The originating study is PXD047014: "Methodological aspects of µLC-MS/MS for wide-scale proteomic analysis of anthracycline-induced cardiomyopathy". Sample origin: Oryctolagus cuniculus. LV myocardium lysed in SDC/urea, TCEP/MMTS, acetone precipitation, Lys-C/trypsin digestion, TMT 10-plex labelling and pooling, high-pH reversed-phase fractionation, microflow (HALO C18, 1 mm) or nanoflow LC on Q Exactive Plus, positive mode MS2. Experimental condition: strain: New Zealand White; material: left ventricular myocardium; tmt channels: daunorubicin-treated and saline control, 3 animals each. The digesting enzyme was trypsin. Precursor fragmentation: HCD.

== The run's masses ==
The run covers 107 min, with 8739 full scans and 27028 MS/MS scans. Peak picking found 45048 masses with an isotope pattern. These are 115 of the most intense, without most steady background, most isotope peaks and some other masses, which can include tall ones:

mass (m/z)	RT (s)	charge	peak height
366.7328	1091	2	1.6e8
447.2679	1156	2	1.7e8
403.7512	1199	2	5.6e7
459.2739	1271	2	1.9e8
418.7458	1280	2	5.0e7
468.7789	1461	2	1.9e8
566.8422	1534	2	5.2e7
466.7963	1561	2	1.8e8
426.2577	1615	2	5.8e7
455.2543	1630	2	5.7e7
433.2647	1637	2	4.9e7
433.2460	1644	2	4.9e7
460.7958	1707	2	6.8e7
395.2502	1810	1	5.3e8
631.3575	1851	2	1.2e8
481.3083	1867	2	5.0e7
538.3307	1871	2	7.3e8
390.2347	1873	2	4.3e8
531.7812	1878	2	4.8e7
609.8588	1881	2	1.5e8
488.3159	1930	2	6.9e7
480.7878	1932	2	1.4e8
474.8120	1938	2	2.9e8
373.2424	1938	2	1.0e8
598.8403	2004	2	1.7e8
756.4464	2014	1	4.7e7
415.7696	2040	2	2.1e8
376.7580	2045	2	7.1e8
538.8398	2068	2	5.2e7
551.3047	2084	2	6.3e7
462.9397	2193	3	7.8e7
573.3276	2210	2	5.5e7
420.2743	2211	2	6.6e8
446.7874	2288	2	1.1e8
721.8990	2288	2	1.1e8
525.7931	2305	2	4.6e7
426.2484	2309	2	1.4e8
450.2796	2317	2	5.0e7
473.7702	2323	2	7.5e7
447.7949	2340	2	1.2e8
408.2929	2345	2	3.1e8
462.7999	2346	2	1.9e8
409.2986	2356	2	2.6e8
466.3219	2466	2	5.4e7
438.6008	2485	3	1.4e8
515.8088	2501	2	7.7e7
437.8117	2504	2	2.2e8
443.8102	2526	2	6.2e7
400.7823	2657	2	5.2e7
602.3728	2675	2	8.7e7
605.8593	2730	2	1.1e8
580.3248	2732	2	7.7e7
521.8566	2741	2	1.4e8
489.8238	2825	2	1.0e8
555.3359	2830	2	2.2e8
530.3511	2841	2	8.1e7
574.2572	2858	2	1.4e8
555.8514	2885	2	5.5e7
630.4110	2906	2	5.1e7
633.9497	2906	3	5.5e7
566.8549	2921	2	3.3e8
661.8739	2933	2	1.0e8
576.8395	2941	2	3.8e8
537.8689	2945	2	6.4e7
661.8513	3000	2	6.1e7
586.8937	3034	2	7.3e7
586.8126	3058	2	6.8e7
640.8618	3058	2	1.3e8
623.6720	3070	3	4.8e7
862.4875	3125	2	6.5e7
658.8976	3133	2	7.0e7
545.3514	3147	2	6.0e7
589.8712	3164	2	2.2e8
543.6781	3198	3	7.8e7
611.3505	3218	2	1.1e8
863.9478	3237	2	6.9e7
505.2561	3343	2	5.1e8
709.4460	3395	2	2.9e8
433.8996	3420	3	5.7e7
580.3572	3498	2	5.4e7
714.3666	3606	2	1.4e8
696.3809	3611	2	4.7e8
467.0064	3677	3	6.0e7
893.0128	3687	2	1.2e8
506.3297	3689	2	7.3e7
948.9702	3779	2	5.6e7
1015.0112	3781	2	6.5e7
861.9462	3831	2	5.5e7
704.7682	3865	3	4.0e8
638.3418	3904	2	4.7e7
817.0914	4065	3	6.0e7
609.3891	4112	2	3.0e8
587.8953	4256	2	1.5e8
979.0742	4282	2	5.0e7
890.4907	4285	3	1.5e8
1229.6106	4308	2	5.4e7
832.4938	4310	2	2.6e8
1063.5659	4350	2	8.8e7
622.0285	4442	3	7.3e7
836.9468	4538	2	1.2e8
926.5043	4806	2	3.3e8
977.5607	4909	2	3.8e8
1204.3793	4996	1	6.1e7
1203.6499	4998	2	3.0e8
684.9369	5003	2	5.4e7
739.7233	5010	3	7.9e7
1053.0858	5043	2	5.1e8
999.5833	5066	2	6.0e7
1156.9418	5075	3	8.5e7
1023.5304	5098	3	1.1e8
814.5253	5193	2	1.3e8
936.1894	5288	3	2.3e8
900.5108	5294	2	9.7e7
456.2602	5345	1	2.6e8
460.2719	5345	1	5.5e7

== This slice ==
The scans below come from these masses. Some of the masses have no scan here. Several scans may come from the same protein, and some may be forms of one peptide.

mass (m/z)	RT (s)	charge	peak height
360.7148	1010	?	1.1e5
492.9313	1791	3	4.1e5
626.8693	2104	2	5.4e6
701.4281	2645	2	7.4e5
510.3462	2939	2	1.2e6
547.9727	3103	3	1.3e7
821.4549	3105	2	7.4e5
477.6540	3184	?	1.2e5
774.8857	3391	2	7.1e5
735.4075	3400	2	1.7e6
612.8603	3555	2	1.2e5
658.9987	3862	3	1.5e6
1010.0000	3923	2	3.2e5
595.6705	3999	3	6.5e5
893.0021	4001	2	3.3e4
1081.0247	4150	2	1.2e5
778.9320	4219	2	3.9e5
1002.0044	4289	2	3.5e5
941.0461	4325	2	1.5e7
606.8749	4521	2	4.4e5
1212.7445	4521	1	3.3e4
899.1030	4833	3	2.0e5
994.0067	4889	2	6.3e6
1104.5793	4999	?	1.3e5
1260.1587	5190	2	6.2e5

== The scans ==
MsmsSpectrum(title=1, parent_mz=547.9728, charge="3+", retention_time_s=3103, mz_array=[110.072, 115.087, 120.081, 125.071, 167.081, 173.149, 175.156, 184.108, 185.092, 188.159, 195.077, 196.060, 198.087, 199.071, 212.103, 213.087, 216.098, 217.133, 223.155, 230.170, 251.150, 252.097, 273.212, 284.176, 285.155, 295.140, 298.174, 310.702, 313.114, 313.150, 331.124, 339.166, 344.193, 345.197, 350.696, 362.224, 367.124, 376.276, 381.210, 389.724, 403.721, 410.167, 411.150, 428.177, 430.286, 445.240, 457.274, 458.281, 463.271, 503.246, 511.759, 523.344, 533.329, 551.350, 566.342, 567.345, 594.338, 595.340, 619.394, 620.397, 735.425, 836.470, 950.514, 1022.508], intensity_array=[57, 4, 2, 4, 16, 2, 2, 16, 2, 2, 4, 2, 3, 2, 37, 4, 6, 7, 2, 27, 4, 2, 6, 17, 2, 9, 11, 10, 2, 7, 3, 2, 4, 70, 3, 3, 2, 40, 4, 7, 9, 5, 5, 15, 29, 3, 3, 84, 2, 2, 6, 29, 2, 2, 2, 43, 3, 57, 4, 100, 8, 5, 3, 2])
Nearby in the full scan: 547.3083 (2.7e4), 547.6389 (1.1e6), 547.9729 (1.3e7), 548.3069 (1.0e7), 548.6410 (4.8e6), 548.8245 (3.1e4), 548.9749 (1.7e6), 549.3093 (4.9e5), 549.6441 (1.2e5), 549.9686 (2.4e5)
Annotation: {"376.276": "y1 +K[+229.1629]", "523.344": "y2 +F", "620.397": "y3 +P", "310.702": "y3++", "735.425": "y4 +D", "836.470": "y5 +T", "950.514": "y6 +N", "345.197": "b1 +[+229.1629]-D", "458.281": "b2 +L", "595.340": "b3 +H", "298.174": "b3++", "403.721": "b5++ +PN", "1022.508": "b7 +TD", "511.759": "b7++", "445.240": "b6-H2O++", "503.246": "b7-NH3++", "430.286": "a2", "567.345": "a3", "184.108": "internal-PN-CO", "185.092": "internal-DP-CO", "198.087": "internal-NT-H2O", "212.103": "internal-PN", "213.087": "internal-DP", "216.098": "internal-NT", "223.155": "internal-LH-CO", "251.150": "internal-LH", "295.140": "internal-PNT-H2O", "313.114": "internal-NTD-H2O", "313.150": "internal-PNT", "331.124": "internal-NTD", "428.177": "internal-PNTD", "110.072": "immonium H", "120.081": "immonium F", "230.170": "whole tag"}
Suggested sequence: [+229.1629]-DLHPNTDPFK[+229.1629], very strong, 99%
Protein: Cadherin-13 (CDH13, G1TL92)

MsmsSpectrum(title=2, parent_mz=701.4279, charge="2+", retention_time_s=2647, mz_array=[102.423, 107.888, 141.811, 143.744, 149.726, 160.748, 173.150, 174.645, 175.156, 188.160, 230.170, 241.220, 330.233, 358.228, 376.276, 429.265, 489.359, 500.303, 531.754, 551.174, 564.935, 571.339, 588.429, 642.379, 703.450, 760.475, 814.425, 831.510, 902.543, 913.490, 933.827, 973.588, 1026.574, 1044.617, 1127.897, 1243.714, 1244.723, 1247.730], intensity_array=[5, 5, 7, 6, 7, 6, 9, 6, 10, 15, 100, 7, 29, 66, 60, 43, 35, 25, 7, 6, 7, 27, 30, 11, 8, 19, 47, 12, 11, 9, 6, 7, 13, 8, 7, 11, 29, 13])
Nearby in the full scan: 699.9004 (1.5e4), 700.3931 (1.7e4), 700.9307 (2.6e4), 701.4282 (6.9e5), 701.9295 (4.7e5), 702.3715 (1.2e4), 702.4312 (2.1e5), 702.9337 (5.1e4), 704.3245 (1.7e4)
Annotation: {"376.276": "y1 +K[+229.1629]", "489.359": "y2 +I", "588.429": "y3 +V", "703.450": "y4 +D", "760.475": "y5 +G", "831.510": "y6 +A", "902.543": "y7 +A", "973.588": "y8 +A", "1044.617": "y9 +A", "358.228": "b1 +[+229.1629]-Q", "429.265": "b2 +A", "500.303": "b3 +A", "571.339": "b4 +A", "642.379": "b5 +A", "814.425": "b7 +GD", "913.490": "b8 +V", "1026.574": "b9 +I", "330.233": "a1", "230.170": "whole tag"}
Suggested sequence: [+229.1629]-QAAAAGDVIK[+229.1629], very strong, 99%
Protein: Cytochrome b-c1 complex subunit 2, mitochondrial (LOC100347143, G1SKN0)

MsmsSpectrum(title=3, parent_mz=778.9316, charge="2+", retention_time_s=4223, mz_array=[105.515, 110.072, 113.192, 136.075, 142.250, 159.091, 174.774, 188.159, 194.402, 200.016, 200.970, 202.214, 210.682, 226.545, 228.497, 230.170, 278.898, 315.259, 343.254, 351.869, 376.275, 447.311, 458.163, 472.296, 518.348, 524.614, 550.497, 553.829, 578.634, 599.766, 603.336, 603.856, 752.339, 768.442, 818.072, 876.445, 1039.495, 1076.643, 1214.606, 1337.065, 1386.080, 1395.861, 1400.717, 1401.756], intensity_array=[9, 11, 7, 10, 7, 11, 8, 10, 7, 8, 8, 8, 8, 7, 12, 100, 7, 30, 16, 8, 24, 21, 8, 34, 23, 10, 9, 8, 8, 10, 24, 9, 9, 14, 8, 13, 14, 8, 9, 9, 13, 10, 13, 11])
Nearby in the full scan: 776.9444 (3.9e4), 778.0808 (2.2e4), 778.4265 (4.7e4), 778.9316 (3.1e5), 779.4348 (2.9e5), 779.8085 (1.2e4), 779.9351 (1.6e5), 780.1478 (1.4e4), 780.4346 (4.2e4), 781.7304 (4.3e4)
Annotation: {"376.275": "y1 +K[+229.1629]", "447.311": "y2 +A", "518.348": "y3 +A", "768.442": "y5 +SY", "1214.606": "y8 +EMW", "343.254": "b1 +[+229.1629]-I", "472.296": "b2 +E", "603.336": "b3 +M", "876.445": "b5 +WS", "315.259": "a1", "136.075": "immonium Y", "159.091": "immonium W", "230.170": "whole tag"}
Suggested sequence: [+229.1629]-IEMWSYAAK[+229.1629], very strong, 99%
Protein: Golgi apparatus protein 1 (GLG1, G1SJQ2)

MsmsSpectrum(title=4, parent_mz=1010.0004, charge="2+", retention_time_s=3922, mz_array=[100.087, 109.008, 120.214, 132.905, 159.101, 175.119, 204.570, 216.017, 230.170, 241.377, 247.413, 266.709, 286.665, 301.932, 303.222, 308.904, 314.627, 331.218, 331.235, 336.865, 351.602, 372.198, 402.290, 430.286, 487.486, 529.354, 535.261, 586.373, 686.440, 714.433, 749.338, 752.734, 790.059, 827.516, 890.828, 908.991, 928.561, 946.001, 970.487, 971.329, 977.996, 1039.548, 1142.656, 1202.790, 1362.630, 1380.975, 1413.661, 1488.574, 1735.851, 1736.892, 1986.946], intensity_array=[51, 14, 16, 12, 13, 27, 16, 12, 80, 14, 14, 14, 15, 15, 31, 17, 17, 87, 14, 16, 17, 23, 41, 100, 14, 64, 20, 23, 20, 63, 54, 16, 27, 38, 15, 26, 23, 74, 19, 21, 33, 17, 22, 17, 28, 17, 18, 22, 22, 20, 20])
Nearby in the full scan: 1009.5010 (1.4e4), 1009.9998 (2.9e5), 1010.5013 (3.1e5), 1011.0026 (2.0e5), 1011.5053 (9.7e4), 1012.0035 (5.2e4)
Annotation: {"175.119": "y1 +R", "331.218": "b1 +[+229.1629]-T", "430.286": "b2 +V", "529.354": "b3 +V", "586.373": "b4 +G", "714.433": "b5 +Q", "827.516": "b6 +I", "928.561": "b7 +T", "1142.656": "b9 +VD", "303.222": "a1", "402.290": "a2", "686.440": "a5", "977.996": "precursor-CH4SO++", "230.170": "whole tag"}
Suggested sequence: [+229.1629]-TVVGQITVDM[+15.9949]M[+15.9949]YGGMR, weak, 40% or [+229.1629]-TVVGQITVDMM[+15.9949]YGGM[+15.9949]R, very weak, 30% or [+229.1629]-TVVGQITVDM[+15.9949]MYGGM[+15.9949]R, very weak, 30%
These differ only in where the modification sits.
Protein: Citrate synthase (CS, A0A5F9DU85)

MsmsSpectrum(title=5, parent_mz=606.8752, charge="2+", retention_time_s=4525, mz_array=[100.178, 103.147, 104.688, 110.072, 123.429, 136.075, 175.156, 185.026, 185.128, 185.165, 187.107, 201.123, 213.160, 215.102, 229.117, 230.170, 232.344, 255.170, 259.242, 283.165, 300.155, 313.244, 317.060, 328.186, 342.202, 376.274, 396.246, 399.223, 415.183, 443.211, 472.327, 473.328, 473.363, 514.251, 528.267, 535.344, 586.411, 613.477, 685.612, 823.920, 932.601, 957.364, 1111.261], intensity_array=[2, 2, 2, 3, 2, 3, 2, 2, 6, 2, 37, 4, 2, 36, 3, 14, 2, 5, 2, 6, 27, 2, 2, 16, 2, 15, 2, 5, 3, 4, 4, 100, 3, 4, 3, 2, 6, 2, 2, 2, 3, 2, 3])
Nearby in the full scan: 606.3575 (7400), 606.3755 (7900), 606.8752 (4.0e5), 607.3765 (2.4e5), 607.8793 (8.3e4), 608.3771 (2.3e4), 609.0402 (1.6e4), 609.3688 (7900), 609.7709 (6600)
Annotation: {"376.274": "y1 +K[+229.1629]", "473.328": "y2 +P", "586.411": "y3 +I", "215.102": "b2 +DV", "328.186": "b3 +L", "399.223": "b4 +A", "514.251": "b5 +D", "187.107": "a2", "185.128": "internal-LA", "185.165": "internal-VL-CO", "201.123": "internal-DL-CO", "213.160": "internal-VL", "229.117": "internal-DL", "300.155": "internal-LAD", "342.202": "internal-DLI", "230.170": "whole tag"}
Suggested sequence: DVLADLIPK[+229.1629], very strong, 99%
Protein: Citrate synthase (CS, A0A5F9DU85)

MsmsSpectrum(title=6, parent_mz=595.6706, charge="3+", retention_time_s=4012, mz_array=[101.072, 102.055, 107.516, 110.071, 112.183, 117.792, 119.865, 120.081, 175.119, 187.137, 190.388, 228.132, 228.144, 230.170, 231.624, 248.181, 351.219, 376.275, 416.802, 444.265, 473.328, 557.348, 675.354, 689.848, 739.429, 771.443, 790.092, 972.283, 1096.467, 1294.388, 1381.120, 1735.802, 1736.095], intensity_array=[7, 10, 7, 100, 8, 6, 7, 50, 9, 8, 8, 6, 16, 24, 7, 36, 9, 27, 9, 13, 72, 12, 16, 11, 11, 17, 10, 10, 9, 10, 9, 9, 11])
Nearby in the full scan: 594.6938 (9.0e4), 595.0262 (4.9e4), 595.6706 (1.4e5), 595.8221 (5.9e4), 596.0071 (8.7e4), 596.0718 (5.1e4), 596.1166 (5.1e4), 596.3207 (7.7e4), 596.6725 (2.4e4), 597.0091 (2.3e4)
Annotation: {"376.275": "y1 +K[+229.1629]", "473.328": "y2 +P", "739.429": "y4 +EH", "444.265": "b2 +[+229.1629]-VD", "557.348": "b3 +L", "771.443": "b5 +VD", "101.072": "immonium Q", "102.055": "immonium E", "110.071": "immonium H", "120.081": "immonium F", "230.170": "whole tag"}
Suggested sequence: [+229.1629]-VDLVDQFEHPK[+229.1629], very strong, 99%
Protein: Phenylalanine--tRNA ligase, mitochondrial (FARS2, G1T6U4)

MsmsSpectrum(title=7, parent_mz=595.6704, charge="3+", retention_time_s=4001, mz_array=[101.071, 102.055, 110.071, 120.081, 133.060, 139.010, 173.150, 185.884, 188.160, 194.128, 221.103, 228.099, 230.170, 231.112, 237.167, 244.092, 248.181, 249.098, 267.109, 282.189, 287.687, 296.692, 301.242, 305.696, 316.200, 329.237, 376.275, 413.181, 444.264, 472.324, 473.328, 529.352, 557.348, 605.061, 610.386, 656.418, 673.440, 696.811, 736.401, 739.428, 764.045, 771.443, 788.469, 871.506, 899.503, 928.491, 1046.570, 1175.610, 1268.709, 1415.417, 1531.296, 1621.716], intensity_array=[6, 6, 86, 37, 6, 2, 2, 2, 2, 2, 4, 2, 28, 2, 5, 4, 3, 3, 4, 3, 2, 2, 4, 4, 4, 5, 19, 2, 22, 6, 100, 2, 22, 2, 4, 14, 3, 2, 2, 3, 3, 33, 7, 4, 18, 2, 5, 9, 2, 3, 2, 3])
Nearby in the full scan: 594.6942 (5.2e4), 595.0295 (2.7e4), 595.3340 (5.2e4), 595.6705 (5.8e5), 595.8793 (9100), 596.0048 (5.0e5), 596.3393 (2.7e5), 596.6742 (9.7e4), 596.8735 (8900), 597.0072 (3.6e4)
Same precursor as scan 6 and at about the same time. The peaks in common include scan 6's b2, b3, b5, y1, y2 and y4.
Annotation: {"376.275": "y1 +K[+229.1629]", "473.328": "y2 +P", "237.167": "y2++", "610.386": "y3 +H", "305.696": "y3++", "739.428": "y4 +E", "329.237": "b1 +[+229.1629]-V", "444.264": "b2 +D", "557.348": "b3 +L", "656.418": "b4 +V", "771.443": "b5 +D", "899.503": "b6 +Q", "1046.570": "b7 +F", "1175.610": "b8 +E", "301.242": "a1", "529.352": "a3", "871.506": "a6", "244.092": "internal-DQ", "249.098": "internal-EH-H2O", "267.109": "internal-EH", "101.071": "immonium Q", "102.055": "immonium E", "110.071": "immonium H", "120.081": "immonium F", "230.170": "whole tag"}
Suggested sequence: [+229.1629]-VDLVDQFEHPK[+229.1629], very strong, 99%
Protein: Phenylalanine--tRNA ligase, mitochondrial (FARS2, G1T6U4)

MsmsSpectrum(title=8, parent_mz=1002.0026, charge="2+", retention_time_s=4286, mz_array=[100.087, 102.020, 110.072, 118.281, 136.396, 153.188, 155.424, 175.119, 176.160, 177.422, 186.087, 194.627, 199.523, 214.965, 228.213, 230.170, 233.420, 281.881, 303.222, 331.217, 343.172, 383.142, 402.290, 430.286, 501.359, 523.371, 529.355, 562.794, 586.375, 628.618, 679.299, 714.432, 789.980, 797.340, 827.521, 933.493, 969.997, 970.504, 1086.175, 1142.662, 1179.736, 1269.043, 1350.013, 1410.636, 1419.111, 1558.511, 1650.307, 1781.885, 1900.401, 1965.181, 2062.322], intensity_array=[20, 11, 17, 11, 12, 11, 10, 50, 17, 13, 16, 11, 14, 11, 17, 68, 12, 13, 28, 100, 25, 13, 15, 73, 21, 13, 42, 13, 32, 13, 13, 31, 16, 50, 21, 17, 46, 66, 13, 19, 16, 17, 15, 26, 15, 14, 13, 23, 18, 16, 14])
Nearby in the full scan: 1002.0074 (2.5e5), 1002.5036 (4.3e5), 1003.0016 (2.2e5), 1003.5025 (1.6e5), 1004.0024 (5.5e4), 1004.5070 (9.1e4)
Annotation: {"175.119": "y1 +R", "331.217": "b1 +[+229.1629]-T", "430.286": "b2 +V", "529.355": "b3 +V", "586.375": "b4 +G", "714.432": "b5 +Q", "827.521": "b6 +I", "1142.662": "b9 +TVD", "797.340": "y7-CH4SO", "303.222": "a1", "402.290": "a2", "501.359": "a3", "969.997": "precursor-CH4SO++", "230.170": "whole tag", "970.504": "precursor-CH4SO++ isotope"}
Suggested sequence: [+229.1629]-TVVGQITVDMM[+15.9949]YGGMR, weak, 45% or [+229.1629]-TVVGQITVDM[+15.9949]MYGGMR, weak, 40% or [+229.1629]-TVVGQITVDMMYGGM[+15.9949]R, very weak, 15%
These differ only in where the modification sits.
Protein: Citrate synthase (CS, A0A5F9DU85)

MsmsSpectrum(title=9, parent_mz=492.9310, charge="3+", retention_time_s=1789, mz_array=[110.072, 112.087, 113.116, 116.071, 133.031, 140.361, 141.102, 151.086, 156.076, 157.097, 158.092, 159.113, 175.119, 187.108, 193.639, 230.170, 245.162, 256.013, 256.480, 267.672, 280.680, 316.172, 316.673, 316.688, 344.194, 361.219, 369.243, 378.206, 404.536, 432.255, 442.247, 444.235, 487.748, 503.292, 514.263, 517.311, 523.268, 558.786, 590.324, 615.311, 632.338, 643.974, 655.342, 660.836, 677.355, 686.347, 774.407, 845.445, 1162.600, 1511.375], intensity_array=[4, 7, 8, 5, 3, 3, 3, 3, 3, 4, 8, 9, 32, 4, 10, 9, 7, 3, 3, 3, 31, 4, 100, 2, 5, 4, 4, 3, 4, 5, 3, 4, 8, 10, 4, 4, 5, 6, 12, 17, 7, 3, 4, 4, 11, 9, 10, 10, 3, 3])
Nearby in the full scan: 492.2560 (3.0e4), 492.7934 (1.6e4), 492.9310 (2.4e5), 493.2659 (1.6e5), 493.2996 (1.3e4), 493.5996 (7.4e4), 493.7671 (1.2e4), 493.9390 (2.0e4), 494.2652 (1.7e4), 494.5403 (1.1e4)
Annotation: {"175.119": "y1 +R", "361.219": "y3 +SV", "432.255": "y4 +A", "503.292": "y5 +A", "590.324": "y6 +S", "677.355": "y7 +S", "774.407": "y8 +P", "845.445": "y9 +A", "193.639": "b1++ +[+229.1629]-R", "517.311": "b2 +M", "632.338": "b3 +D", "316.673": "b3++", "444.235": "b6++ +APS", "487.748": "b7++ +S", "523.268": "b8++ +A", "558.786": "b9++ +A", "158.092": "y1-NH3", "344.194": "y3-NH3", "615.311": "b3-NH3", "686.347": "b4-NH3", "514.263": "b8-H2O++", "159.113": "internal-SV-CO", "187.108": "internal-SV", "112.087": "immonium R-NH3", "230.170": "whole tag"}
Suggested sequence: [+229.1629]-RMDAPSSAASVR, very strong, 99%
Protein: NADP-dependent oxidoreductase domain-containing protein (LOC100353185, G1T7S1)

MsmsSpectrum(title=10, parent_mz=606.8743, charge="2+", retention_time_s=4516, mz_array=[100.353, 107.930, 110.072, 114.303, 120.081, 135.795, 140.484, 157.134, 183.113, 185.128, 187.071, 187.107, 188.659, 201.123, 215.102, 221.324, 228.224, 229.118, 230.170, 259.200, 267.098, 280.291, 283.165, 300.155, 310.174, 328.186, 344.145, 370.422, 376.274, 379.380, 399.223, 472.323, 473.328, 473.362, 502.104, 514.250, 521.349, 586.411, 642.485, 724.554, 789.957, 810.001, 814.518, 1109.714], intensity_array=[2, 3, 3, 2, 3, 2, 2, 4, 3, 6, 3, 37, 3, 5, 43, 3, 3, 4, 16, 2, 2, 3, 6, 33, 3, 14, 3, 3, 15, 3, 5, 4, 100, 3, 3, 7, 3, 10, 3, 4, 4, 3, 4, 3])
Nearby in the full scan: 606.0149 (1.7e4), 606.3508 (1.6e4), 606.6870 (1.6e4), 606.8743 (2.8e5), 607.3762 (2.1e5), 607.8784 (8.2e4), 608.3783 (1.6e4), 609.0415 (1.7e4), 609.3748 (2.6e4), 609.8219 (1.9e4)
The same precursor as scan 5 and at about the same time. The peaks in common include scan 5's b2, b3, b4, b5, y1, y2 and y3.
Annotation: {"376.274": "y1 +K[+229.1629]", "473.328": "y2 +P", "586.411": "y3 +I", "814.518": "y5 +DL", "215.102": "b2 +DV", "328.186": "b3 +L", "399.223": "b4 +A", "514.250": "b5 +D", "310.174": "b3-H2O", "187.107": "a2", "157.134": "internal-LA-CO", "185.128": "internal-LA", "187.071": "internal-AD", "201.123": "internal-DL-CO", "229.118": "internal-DL", "300.155": "internal-LAD", "230.170": "whole tag"}
Suggested sequence: DVLADLIPK[+229.1629], very strong, 99%
Protein: Citrate synthase (CS, A0A5F9DU85)

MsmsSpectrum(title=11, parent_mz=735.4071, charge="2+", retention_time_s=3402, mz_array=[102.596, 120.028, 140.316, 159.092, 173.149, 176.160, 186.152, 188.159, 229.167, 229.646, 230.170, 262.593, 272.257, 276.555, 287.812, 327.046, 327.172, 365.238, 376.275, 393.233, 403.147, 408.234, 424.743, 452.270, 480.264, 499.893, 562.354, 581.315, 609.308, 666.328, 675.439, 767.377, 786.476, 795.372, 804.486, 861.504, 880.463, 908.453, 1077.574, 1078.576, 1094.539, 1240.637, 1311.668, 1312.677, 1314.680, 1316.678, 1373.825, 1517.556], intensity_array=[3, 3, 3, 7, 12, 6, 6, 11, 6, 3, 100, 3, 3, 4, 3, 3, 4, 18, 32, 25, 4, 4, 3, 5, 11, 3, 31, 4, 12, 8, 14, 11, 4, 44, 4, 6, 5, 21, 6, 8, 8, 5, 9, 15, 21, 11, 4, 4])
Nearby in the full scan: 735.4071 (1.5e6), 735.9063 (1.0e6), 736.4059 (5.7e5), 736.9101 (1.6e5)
Annotation: {"376.275": "y1 +K[+229.1629]", "562.354": "y2 +W", "675.439": "y3 +I", "804.486": "y4 +E", "861.504": "y5 +G", "1077.574": "y7 +SE", "393.233": "b1 +[+229.1629]-Y", "480.264": "b2 +S", "609.308": "b3 +E", "666.328": "b4 +G", "795.372": "b5 +E", "908.453": "b6 +I", "1094.539": "b7 +W", "786.476": "y4-H2O", "365.238": "a1", "452.270": "a2", "581.315": "a3", "767.377": "a5", "880.463": "a6", "403.147": "internal-SEGE", "159.092": "immonium W", "230.170": "whole tag", "1078.576": "y7 isotope"}
Suggested sequence: [+229.1629]-YSEGEIWK[+229.1629], very strong, 99%
Protein: Collagen type I alpha 1 chain (COL1A1, G1T4A5)

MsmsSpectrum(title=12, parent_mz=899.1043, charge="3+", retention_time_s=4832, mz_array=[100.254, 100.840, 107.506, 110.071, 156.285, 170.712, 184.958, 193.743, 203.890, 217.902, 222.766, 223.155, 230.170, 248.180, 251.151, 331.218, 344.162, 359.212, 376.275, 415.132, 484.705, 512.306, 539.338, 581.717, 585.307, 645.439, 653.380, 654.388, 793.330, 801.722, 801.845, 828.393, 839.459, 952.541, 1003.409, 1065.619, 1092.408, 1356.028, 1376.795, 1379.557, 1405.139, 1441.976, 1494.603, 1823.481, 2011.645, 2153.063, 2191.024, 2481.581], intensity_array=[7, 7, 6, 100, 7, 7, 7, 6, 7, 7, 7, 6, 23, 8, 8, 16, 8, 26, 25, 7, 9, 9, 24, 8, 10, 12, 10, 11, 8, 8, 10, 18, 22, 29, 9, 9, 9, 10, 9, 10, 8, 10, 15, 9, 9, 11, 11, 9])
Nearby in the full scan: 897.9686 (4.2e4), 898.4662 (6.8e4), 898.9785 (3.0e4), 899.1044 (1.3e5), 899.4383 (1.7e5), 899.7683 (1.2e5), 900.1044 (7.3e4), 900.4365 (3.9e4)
Annotation: {"376.275": "y1 +K[+229.1629]", "539.338": "y2 +Y", "653.380": "y3 +N", "839.459": "y4 +W", "952.541": "y5 +L", "1065.619": "y6 +L", "359.212": "b1 +[+229.1629]-E", "585.307": "b3 +PE", "828.393": "b5 +NE", "1379.557": "b10", "331.218": "a1", "223.155": "internal-HL-CO", "251.151": "internal-HL", "110.071": "immonium H", "230.170": "whole tag"}
Suggested sequence: [+229.1629]-EPENEISSDC[+45.9877]NHLLWNYK[+229.1629], very strong, 99%
Protein: Golgi apparatus protein 1 (GLG1, G1SJQ2)

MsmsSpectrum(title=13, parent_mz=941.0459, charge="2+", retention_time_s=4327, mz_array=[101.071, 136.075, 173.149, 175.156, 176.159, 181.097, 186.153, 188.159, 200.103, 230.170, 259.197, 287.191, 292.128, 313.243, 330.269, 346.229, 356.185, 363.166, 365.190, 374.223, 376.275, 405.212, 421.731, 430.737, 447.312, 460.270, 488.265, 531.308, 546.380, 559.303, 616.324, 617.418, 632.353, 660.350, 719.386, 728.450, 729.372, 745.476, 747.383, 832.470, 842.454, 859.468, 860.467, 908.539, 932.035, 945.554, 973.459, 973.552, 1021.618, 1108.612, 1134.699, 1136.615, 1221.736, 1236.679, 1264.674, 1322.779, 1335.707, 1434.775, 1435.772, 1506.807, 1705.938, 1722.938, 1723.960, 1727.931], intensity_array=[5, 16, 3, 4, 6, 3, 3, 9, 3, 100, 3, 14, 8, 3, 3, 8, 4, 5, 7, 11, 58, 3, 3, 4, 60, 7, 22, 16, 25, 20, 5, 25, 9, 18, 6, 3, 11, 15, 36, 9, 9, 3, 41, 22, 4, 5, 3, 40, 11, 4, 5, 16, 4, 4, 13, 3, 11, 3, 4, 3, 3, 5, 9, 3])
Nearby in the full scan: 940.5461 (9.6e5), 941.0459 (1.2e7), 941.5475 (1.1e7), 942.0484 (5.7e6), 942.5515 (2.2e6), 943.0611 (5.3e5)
Annotation: {"376.275": "y1 +K[+229.1629]", "447.312": "y2 +A", "546.380": "y3 +V", "617.418": "y4 +A", "745.476": "y5 +Q", "908.539": "y6 +Y", "1021.618": "y7 +L", "1134.699": "y8 +L", "1221.736": "y9 +S", "1322.779": "y10 +T", "287.191": "b1 +[+229.1629]-G", "374.223": "b2 +S", "488.265": "b3 +N", "559.303": "b4 +A", "660.350": "b5 +T", "747.383": "b6 +S", "860.467": "b7 +L", "973.552": "b8 +L", "1136.615": "b9 +Y", "1264.674": "b10 +Q", "1335.707": "b11 +A", "1434.775": "b12 +V", "728.450": "y5-NH3", "729.372": "b6-H2O", "842.454": "b7-H2O", "259.197": "a1", "346.229": "a2", "460.270": "a3", "531.308": "a4", "632.353": "a5", "719.386": "a6", "832.470": "a7", "945.554": "a8", "1108.612": "a9", "1236.679": "a10", "932.035": "precursor-H2O++", "200.103": "internal-QA", "292.128": "internal-YQ", "363.166": "internal-YQA", "405.212": "internal-LYQ", "101.071": "immonium Q", "136.075": "immonium Y", "230.170": "whole tag", "1435.772": "b12 isotope"}
Suggested sequence: [+229.1629]-GSNATSLLYQAVAK[+229.1629], very strong, 99%
Protein: Cytochrome b-c1 complex subunit 2, mitochondrial (LOC100347143, G1SKN0)

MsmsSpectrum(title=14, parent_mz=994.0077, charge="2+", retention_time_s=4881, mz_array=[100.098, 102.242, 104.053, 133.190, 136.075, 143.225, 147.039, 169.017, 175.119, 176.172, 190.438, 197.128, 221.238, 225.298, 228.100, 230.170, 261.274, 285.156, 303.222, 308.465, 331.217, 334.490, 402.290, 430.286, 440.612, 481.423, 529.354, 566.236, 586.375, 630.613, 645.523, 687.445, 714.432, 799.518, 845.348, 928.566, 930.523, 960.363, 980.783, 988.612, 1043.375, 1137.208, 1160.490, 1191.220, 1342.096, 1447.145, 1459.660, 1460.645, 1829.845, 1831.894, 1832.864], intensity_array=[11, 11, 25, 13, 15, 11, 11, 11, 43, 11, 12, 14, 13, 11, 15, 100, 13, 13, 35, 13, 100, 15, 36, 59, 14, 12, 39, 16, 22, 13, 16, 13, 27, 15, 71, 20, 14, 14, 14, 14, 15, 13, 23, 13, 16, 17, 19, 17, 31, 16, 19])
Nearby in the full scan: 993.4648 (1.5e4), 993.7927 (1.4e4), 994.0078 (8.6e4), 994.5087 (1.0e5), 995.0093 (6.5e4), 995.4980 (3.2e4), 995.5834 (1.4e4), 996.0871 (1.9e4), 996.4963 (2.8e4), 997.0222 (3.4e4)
Annotation: {"175.119": "y1 +R", "845.348": "y7", "960.363": "y8 +D", "1160.490": "y10 +TV", "331.217": "b1 +[+229.1629]-T", "430.286": "b2 +V", "529.354": "b3 +V", "586.375": "b4 +G", "714.432": "b5 +Q", "928.566": "b7 +IT", "566.236": "y5-NH3", "303.222": "a1", "402.290": "a2", "285.156": "internal-VGQ", "104.053": "immonium M", "136.075": "immonium Y", "230.170": "whole tag"}
Suggested sequence: [+229.1629]-TVVGQITVDMMYGGMR, very strong, 99%
Protein: Citrate synthase (CS, A0A5F9DU85)

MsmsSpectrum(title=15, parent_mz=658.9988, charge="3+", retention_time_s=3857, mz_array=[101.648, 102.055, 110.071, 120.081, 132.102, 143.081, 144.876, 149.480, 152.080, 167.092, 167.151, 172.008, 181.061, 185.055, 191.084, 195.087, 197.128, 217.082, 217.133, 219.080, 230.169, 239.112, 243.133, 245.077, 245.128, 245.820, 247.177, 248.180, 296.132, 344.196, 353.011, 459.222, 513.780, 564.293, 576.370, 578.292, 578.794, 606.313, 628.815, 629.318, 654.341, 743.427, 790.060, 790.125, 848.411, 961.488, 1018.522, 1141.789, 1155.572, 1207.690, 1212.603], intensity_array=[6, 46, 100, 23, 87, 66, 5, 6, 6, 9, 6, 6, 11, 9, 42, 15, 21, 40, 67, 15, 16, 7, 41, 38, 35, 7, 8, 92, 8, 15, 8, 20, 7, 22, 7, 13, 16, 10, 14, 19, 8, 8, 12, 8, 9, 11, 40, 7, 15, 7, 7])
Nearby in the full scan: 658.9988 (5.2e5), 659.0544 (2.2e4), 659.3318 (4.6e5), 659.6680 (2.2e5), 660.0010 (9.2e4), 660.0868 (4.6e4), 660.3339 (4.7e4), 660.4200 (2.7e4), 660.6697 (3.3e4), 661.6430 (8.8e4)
Annotation: {"132.102": "y1 +L", "564.293": "y10++", "848.411": "b7", "961.488": "b8 +L", "1018.522": "b9 +G", "1155.572": "b10 +H", "578.292": "b10++", "628.815": "b11++ +T", "243.133": "y2-H2O", "344.196": "internal-PFV", "459.222": "internal-PFVD", "102.055": "immonium E", "110.071": "immonium H", "120.081": "immonium F", "230.169": "whole tag", "578.794": "b10++ isotope", "629.318": "b11++ isotope"}
Suggested sequence: [+229.1629]-SMAASGNLGHTPFVDEL, strong, 90%
Protein: Cytochrome b-c1 complex subunit 2, mitochondrial (LOC100347143, G1SKN0)

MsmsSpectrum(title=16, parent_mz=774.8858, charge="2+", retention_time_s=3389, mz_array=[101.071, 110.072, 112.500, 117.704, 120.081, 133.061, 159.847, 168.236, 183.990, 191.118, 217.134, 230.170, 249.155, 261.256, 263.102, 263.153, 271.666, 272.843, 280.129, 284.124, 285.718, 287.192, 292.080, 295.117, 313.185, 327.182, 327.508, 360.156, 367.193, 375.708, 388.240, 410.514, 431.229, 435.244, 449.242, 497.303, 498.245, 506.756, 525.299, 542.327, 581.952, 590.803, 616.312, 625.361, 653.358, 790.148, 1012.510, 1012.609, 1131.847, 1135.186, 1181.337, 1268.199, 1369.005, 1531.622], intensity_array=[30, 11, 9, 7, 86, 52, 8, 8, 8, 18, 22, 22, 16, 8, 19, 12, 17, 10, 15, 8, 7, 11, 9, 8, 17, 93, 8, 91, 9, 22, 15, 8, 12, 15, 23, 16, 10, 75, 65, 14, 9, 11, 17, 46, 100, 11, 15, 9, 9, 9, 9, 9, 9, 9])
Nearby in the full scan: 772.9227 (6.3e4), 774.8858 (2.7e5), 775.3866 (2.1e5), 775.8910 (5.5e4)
Annotation: {"133.061": "y1 +N", "280.129": "y2 +F", "287.192": "b1 +[+229.1629]-G", "388.240": "b2 +T", "525.299": "b3 +H", "653.358": "b4 +Q", "449.242": "b6++ +PF", "1012.510": "b7 +D", "506.756": "b7++", "263.102": "y2-NH3", "498.245": "b7-NH3++", "590.803": "b9-H2O++", "497.303": "a3", "625.361": "a4", "360.156": "internal-PFD", "101.071": "immonium Q", "110.072": "immonium H", "120.081": "immonium F", "230.170": "whole tag"}
Suggested sequence: [+229.1629]-GTHQPFDVSAFN, very strong, 99%
Protein: Cytochrome b-c1 complex subunit 2, mitochondrial (LOC100347143, G1SKN0)

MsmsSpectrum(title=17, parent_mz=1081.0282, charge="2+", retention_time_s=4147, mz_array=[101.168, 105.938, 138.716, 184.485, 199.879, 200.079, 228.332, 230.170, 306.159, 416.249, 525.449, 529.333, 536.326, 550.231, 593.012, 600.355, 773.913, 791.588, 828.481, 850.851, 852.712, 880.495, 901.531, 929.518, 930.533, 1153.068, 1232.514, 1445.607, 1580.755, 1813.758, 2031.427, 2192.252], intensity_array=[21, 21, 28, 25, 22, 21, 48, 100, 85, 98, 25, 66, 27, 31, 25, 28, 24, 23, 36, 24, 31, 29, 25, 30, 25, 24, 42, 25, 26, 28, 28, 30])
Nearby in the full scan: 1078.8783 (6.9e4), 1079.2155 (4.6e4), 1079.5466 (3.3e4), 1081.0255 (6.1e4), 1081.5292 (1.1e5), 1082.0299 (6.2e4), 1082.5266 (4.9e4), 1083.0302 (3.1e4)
Annotation: {"306.159": "y2 +MR", "550.231": "y4 +ED", "1232.514": "y12", "416.249": "b1 +[+229.1629]-W", "529.333": "b2 +L", "828.481": "b5 +LEG", "230.170": "whole tag"}
Suggested sequence: [+229.1629]-WLLEGTPPSASAGDEDMR, strong, 90%
Protein: Paralemmin-1 (G1TUD5)

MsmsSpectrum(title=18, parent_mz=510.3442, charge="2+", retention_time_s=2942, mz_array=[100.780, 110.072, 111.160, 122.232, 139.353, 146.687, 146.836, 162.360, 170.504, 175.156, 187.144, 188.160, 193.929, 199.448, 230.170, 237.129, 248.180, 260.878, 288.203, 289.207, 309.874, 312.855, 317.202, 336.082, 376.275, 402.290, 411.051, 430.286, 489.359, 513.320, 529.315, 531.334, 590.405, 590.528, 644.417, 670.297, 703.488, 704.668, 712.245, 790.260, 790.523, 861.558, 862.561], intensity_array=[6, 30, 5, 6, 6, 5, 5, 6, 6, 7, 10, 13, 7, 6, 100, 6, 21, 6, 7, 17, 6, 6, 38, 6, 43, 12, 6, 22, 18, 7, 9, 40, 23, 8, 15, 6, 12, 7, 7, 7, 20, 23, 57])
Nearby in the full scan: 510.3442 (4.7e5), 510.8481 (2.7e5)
Annotation: no ion series assigned
Suggested sequence: unknown

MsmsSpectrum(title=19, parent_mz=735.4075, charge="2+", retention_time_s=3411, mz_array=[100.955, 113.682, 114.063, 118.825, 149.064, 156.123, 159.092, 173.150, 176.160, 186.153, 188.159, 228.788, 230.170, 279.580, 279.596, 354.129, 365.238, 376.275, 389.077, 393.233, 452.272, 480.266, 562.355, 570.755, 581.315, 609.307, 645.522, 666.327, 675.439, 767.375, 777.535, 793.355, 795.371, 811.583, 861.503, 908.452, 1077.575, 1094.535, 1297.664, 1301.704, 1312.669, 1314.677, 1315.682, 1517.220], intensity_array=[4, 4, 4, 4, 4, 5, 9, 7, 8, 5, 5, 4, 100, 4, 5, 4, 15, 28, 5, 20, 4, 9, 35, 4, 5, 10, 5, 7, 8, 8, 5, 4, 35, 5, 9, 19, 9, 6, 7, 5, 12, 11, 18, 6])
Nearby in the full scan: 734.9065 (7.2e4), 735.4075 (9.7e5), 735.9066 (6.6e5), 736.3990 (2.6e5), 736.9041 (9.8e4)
Same precursor as scan 11 and at about the same time. Shared peaks include that scan's b5, b6, b7, y1, y2, y3, y5 and y7.
Annotation: {"376.275": "y1 +K[+229.1629]", "562.355": "y2 +W", "675.439": "y3 +I", "861.503": "y5 +GE", "1077.575": "y7 +SE", "393.233": "b1 +[+229.1629]-Y", "480.266": "b2 +S", "609.307": "b3 +E", "666.327": "b4 +G", "795.371": "b5 +E", "908.452": "b6 +I", "1094.535": "b7 +W", "365.238": "a1", "452.272": "a2", "581.315": "a3", "767.375": "a5", "159.092": "immonium W", "230.170": "whole tag"}
Suggested sequence: [+229.1629]-YSEGEIWK[+229.1629], very strong, 99%
Protein: Collagen type I alpha 1 chain (COL1A1, G1T4A5)

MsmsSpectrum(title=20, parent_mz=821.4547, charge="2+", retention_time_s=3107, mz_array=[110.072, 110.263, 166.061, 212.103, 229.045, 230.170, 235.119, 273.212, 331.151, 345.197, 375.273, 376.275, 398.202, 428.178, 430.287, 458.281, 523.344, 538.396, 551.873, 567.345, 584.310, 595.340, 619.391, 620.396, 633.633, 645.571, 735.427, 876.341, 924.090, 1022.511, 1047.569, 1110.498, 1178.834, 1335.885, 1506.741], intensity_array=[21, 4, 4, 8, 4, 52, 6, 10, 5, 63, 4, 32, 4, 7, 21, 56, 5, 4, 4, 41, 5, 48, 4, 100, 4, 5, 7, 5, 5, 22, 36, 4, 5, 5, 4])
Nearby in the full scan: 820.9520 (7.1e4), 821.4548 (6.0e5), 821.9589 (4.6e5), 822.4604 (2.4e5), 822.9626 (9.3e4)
The same neutral mass as scan 1, in a different charge state and at about the same time. Recurring here: that scan's b1, b2, b3, b7, y1, y2, y3 and y4.
Annotation: {"376.275": "y1 +K[+229.1629]", "523.344": "y2 +F", "620.396": "y3 +P", "735.427": "y4 +D", "1047.569": "y7 +PNT", "345.197": "b1 +[+229.1629]-D", "458.281": "b2 +L", "595.340": "b3 +H", "1022.511": "b7", "430.287": "a2", "567.345": "a3", "212.103": "internal-PN", "235.119": "internal-HP", "428.178": "internal-PNTD", "110.072": "immonium H", "230.170": "whole tag"}
Suggested sequence: [+229.1629]-DLHPNTDPFK[+229.1629], very strong, 99%
Protein: Cadherin-13 (CDH13, G1TL92)

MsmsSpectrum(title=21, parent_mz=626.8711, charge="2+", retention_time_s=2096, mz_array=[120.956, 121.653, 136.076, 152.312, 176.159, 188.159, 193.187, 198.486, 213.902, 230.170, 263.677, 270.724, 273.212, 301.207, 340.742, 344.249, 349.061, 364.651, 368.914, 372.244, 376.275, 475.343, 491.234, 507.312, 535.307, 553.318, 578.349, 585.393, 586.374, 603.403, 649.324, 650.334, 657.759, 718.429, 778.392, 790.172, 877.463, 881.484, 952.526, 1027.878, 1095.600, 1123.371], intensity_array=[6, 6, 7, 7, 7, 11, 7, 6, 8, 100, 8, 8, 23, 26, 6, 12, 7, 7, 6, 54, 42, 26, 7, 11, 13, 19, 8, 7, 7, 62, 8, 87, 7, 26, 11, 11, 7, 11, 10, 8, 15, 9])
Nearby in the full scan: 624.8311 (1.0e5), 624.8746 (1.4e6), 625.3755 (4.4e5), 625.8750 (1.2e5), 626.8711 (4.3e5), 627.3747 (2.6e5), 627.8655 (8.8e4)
Annotation: {"376.275": "y1 +K[+229.1629]", "475.343": "y2 +V", "603.403": "y3 +Q", "718.429": "y4 +N[+0.9840]", "881.484": "y5 +Y", "952.526": "y6 +A", "301.207": "b1 +[+229.1629]-A", "372.244": "b2 +A", "535.307": "b3 +Y", "650.334": "b4 +N[+0.9840]", "778.392": "b5 +Q", "877.463": "b6 +V", "585.393": "y3-H2O", "586.374": "y3-NH3", "273.212": "a1", "344.249": "a2", "507.312": "a3", "136.076": "immonium Y", "230.170": "whole tag"}
Suggested sequence: [+229.1629]-AAYN[+0.9840]QVK[+229.1629], very strong, 99%
Protein: Cytochrome b-c1 complex subunit 2, mitochondrial (LOC100347143, G1SKN0)

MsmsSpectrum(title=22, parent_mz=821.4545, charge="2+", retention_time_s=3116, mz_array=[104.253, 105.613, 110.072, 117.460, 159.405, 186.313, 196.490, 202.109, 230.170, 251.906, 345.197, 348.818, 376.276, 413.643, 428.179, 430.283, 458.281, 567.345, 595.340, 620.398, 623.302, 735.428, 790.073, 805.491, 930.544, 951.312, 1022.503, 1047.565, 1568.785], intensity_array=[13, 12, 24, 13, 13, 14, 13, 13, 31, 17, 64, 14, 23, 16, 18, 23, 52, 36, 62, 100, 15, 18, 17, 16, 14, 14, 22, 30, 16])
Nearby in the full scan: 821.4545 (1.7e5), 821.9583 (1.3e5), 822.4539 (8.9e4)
The same precursor as scan 20 and at about the same time. Shared peaks include scan 20's b1, b2, b3, b7, y1, y3, y4 and y7.
Annotation: {"376.276": "y1 +K[+229.1629]", "620.398": "y3 +PF", "735.428": "y4 +D", "1047.565": "y7 +PNT", "345.197": "b1 +[+229.1629]-D", "458.281": "b2 +L", "595.340": "b3 +H", "1022.503": "b7", "430.283": "a2", "567.345": "a3", "428.179": "internal-PNTD", "110.072": "immonium H", "230.170": "whole tag"}
Suggested sequence: [+229.1629]-DLHPNTDPFK[+229.1629], very strong, 99%
Protein: Cadherin-13 (CDH13, G1TL92)

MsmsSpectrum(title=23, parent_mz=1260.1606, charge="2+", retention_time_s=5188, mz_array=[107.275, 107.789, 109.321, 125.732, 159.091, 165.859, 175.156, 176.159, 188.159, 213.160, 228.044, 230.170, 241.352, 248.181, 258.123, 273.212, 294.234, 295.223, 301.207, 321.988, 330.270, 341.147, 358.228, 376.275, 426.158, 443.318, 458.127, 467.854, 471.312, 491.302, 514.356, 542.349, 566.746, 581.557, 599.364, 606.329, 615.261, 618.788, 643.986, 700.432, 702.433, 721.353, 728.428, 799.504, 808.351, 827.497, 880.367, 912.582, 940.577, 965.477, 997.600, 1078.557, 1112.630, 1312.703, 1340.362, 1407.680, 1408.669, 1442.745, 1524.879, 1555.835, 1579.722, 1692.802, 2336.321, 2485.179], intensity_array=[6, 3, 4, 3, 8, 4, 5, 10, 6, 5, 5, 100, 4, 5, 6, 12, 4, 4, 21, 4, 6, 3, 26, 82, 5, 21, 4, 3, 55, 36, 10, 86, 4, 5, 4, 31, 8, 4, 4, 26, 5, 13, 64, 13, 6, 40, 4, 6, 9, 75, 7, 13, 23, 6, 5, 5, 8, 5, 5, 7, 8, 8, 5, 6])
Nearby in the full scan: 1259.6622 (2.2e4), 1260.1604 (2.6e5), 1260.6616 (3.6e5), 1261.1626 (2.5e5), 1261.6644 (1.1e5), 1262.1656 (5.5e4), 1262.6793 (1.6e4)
Annotation: {"376.275": "y1 +K[+229.1629]", "491.302": "y2 +D", "606.329": "y3 +D", "721.353": "y4 +D", "965.477": "y6 +PF", "1078.557": "y7 +L", "1407.680": "y10 +AEE", "1579.722": "y12 +GD", "1692.802": "y13 +L", "301.207": "b1 +[+229.1629]-A", "358.228": "b2 +G", "471.312": "b3 +L", "542.349": "b4 +A", "728.428": "b5 +W", "827.497": "b6 +V", "940.577": "b7 +L", "997.600": "b8 +G", "1112.630": "b9 +D", "1312.703": "b11 +AE", "273.212": "a1", "443.318": "a3", "514.356": "a4", "700.432": "a5", "799.504": "a6", "912.582": "a7", "213.160": "internal-VL", "258.123": "internal-AW", "159.091": "immonium W", "230.170": "whole tag"}
Suggested sequence: [+229.1629]-AGLAWVLGDAEELPFDDDK[+229.1629], very strong, 99%
Protein: 2-methoxy-6-polyprenyl-1,4-benzoquinol methylase, mitochondrial (COQ5, G1T897)

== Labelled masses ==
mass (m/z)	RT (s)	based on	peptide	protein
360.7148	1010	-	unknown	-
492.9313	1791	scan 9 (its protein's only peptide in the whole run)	[+229.1629]-RMDAPSSAASVR	NADP-dependent oxidoreductase domain-containing protein (G1T7S1) (rests on one peptide)
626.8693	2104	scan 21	[+229.1629]-AAYN[+0.9840]QVK[+229.1629]	Cytochrome b-c1 complex subunit 2, mitochondrial (G1SKN0)
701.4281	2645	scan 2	[+229.1629]-QAAAAGDVIK[+229.1629]	Cytochrome b-c1 complex subunit 2, mitochondrial (G1SKN0)
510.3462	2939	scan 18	unknown	-
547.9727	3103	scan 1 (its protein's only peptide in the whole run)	[+229.1629]-DLHPNTDPFK[+229.1629]	CDH13 (rests on one peptide)
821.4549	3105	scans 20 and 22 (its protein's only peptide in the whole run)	[+229.1629]-DLHPNTDPFK[+229.1629]	CDH13 (rests on one peptide)
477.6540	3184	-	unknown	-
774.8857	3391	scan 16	[+229.1629]-GTHQPFDVSAFN	Cytochrome b-c1 complex subunit 2, mitochondrial (G1SKN0)
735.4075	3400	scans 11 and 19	[+229.1629]-YSEGEIWK[+229.1629]	COL1A1
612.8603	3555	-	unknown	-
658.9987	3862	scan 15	[+229.1629]-SMAASGNLGHTPFVDEL	Cytochrome b-c1 complex subunit 2, mitochondrial (G1SKN0)
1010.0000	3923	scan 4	[+229.1629]-TVVGQITVDM[+15.9949]M[+15.9949]YGGMR (site uncertain)	Citrate synthase (A0A5F9DU85)
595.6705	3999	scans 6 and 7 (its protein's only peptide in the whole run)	[+229.1629]-VDLVDQFEHPK[+229.1629]	FARS2 (rests on one peptide)
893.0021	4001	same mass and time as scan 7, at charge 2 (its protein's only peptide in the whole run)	[+229.1629]-VDLVDQFEHPK[+229.1629]	FARS2 (rests on one peptide)
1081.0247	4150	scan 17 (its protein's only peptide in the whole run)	[+229.1629]-WLLEGTPPSASAGDEDMR	Paralemmin-1 (G1TUD5) (rests on one peptide)
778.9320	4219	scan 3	[+229.1629]-IEMWSYAAK[+229.1629]	GLG1
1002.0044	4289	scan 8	[+229.1629]-TVVGQITVDMM[+15.9949]YGGMR (site uncertain)	Citrate synthase (A0A5F9DU85)
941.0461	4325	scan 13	[+229.1629]-GSNATSLLYQAVAK[+229.1629]	Cytochrome b-c1 complex subunit 2, mitochondrial (G1SKN0)
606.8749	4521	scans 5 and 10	DVLADLIPK[+229.1629]	Citrate synthase (A0A5F9DU85)
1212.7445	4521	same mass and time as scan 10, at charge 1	DVLADLIPK[+229.1629]	Citrate synthase (A0A5F9DU85)
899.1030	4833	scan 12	[+229.1629]-EPENEISSDC[+45.9877]NHLLWNYK[+229.1629]	GLG1
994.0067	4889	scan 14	[+229.1629]-TVVGQITVDMMYGGMR	Citrate synthase (A0A5F9DU85)
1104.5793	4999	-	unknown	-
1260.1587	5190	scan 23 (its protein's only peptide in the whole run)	[+229.1629]-AGLAWVLGDAEELPFDDDK[+229.1629]	COQ5 (rests on one peptide)

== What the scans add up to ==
- Scans 2, 13, 15, 16 and 21: 5 peptides of Cytochrome b-c1 complex subunit 2, mitochondrial (LOC100347143, G1SKN0). These scans cover residues 302-327, 343-359 and 437-453 of its 453 residues.
- Scans 3 and 12: 2 peptides of Golgi apparatus protein 1 (GLG1, G1SJQ2). These scans cover residues 145-162 and 1115-1123 of its 1225 residues.
- Scans 4, 5, 8, 10 and 14: 2 peptides of Citrate synthase (CS, A0A5F9DU85). These scans cover residues 35-43 and 58-73 of its 466 residues.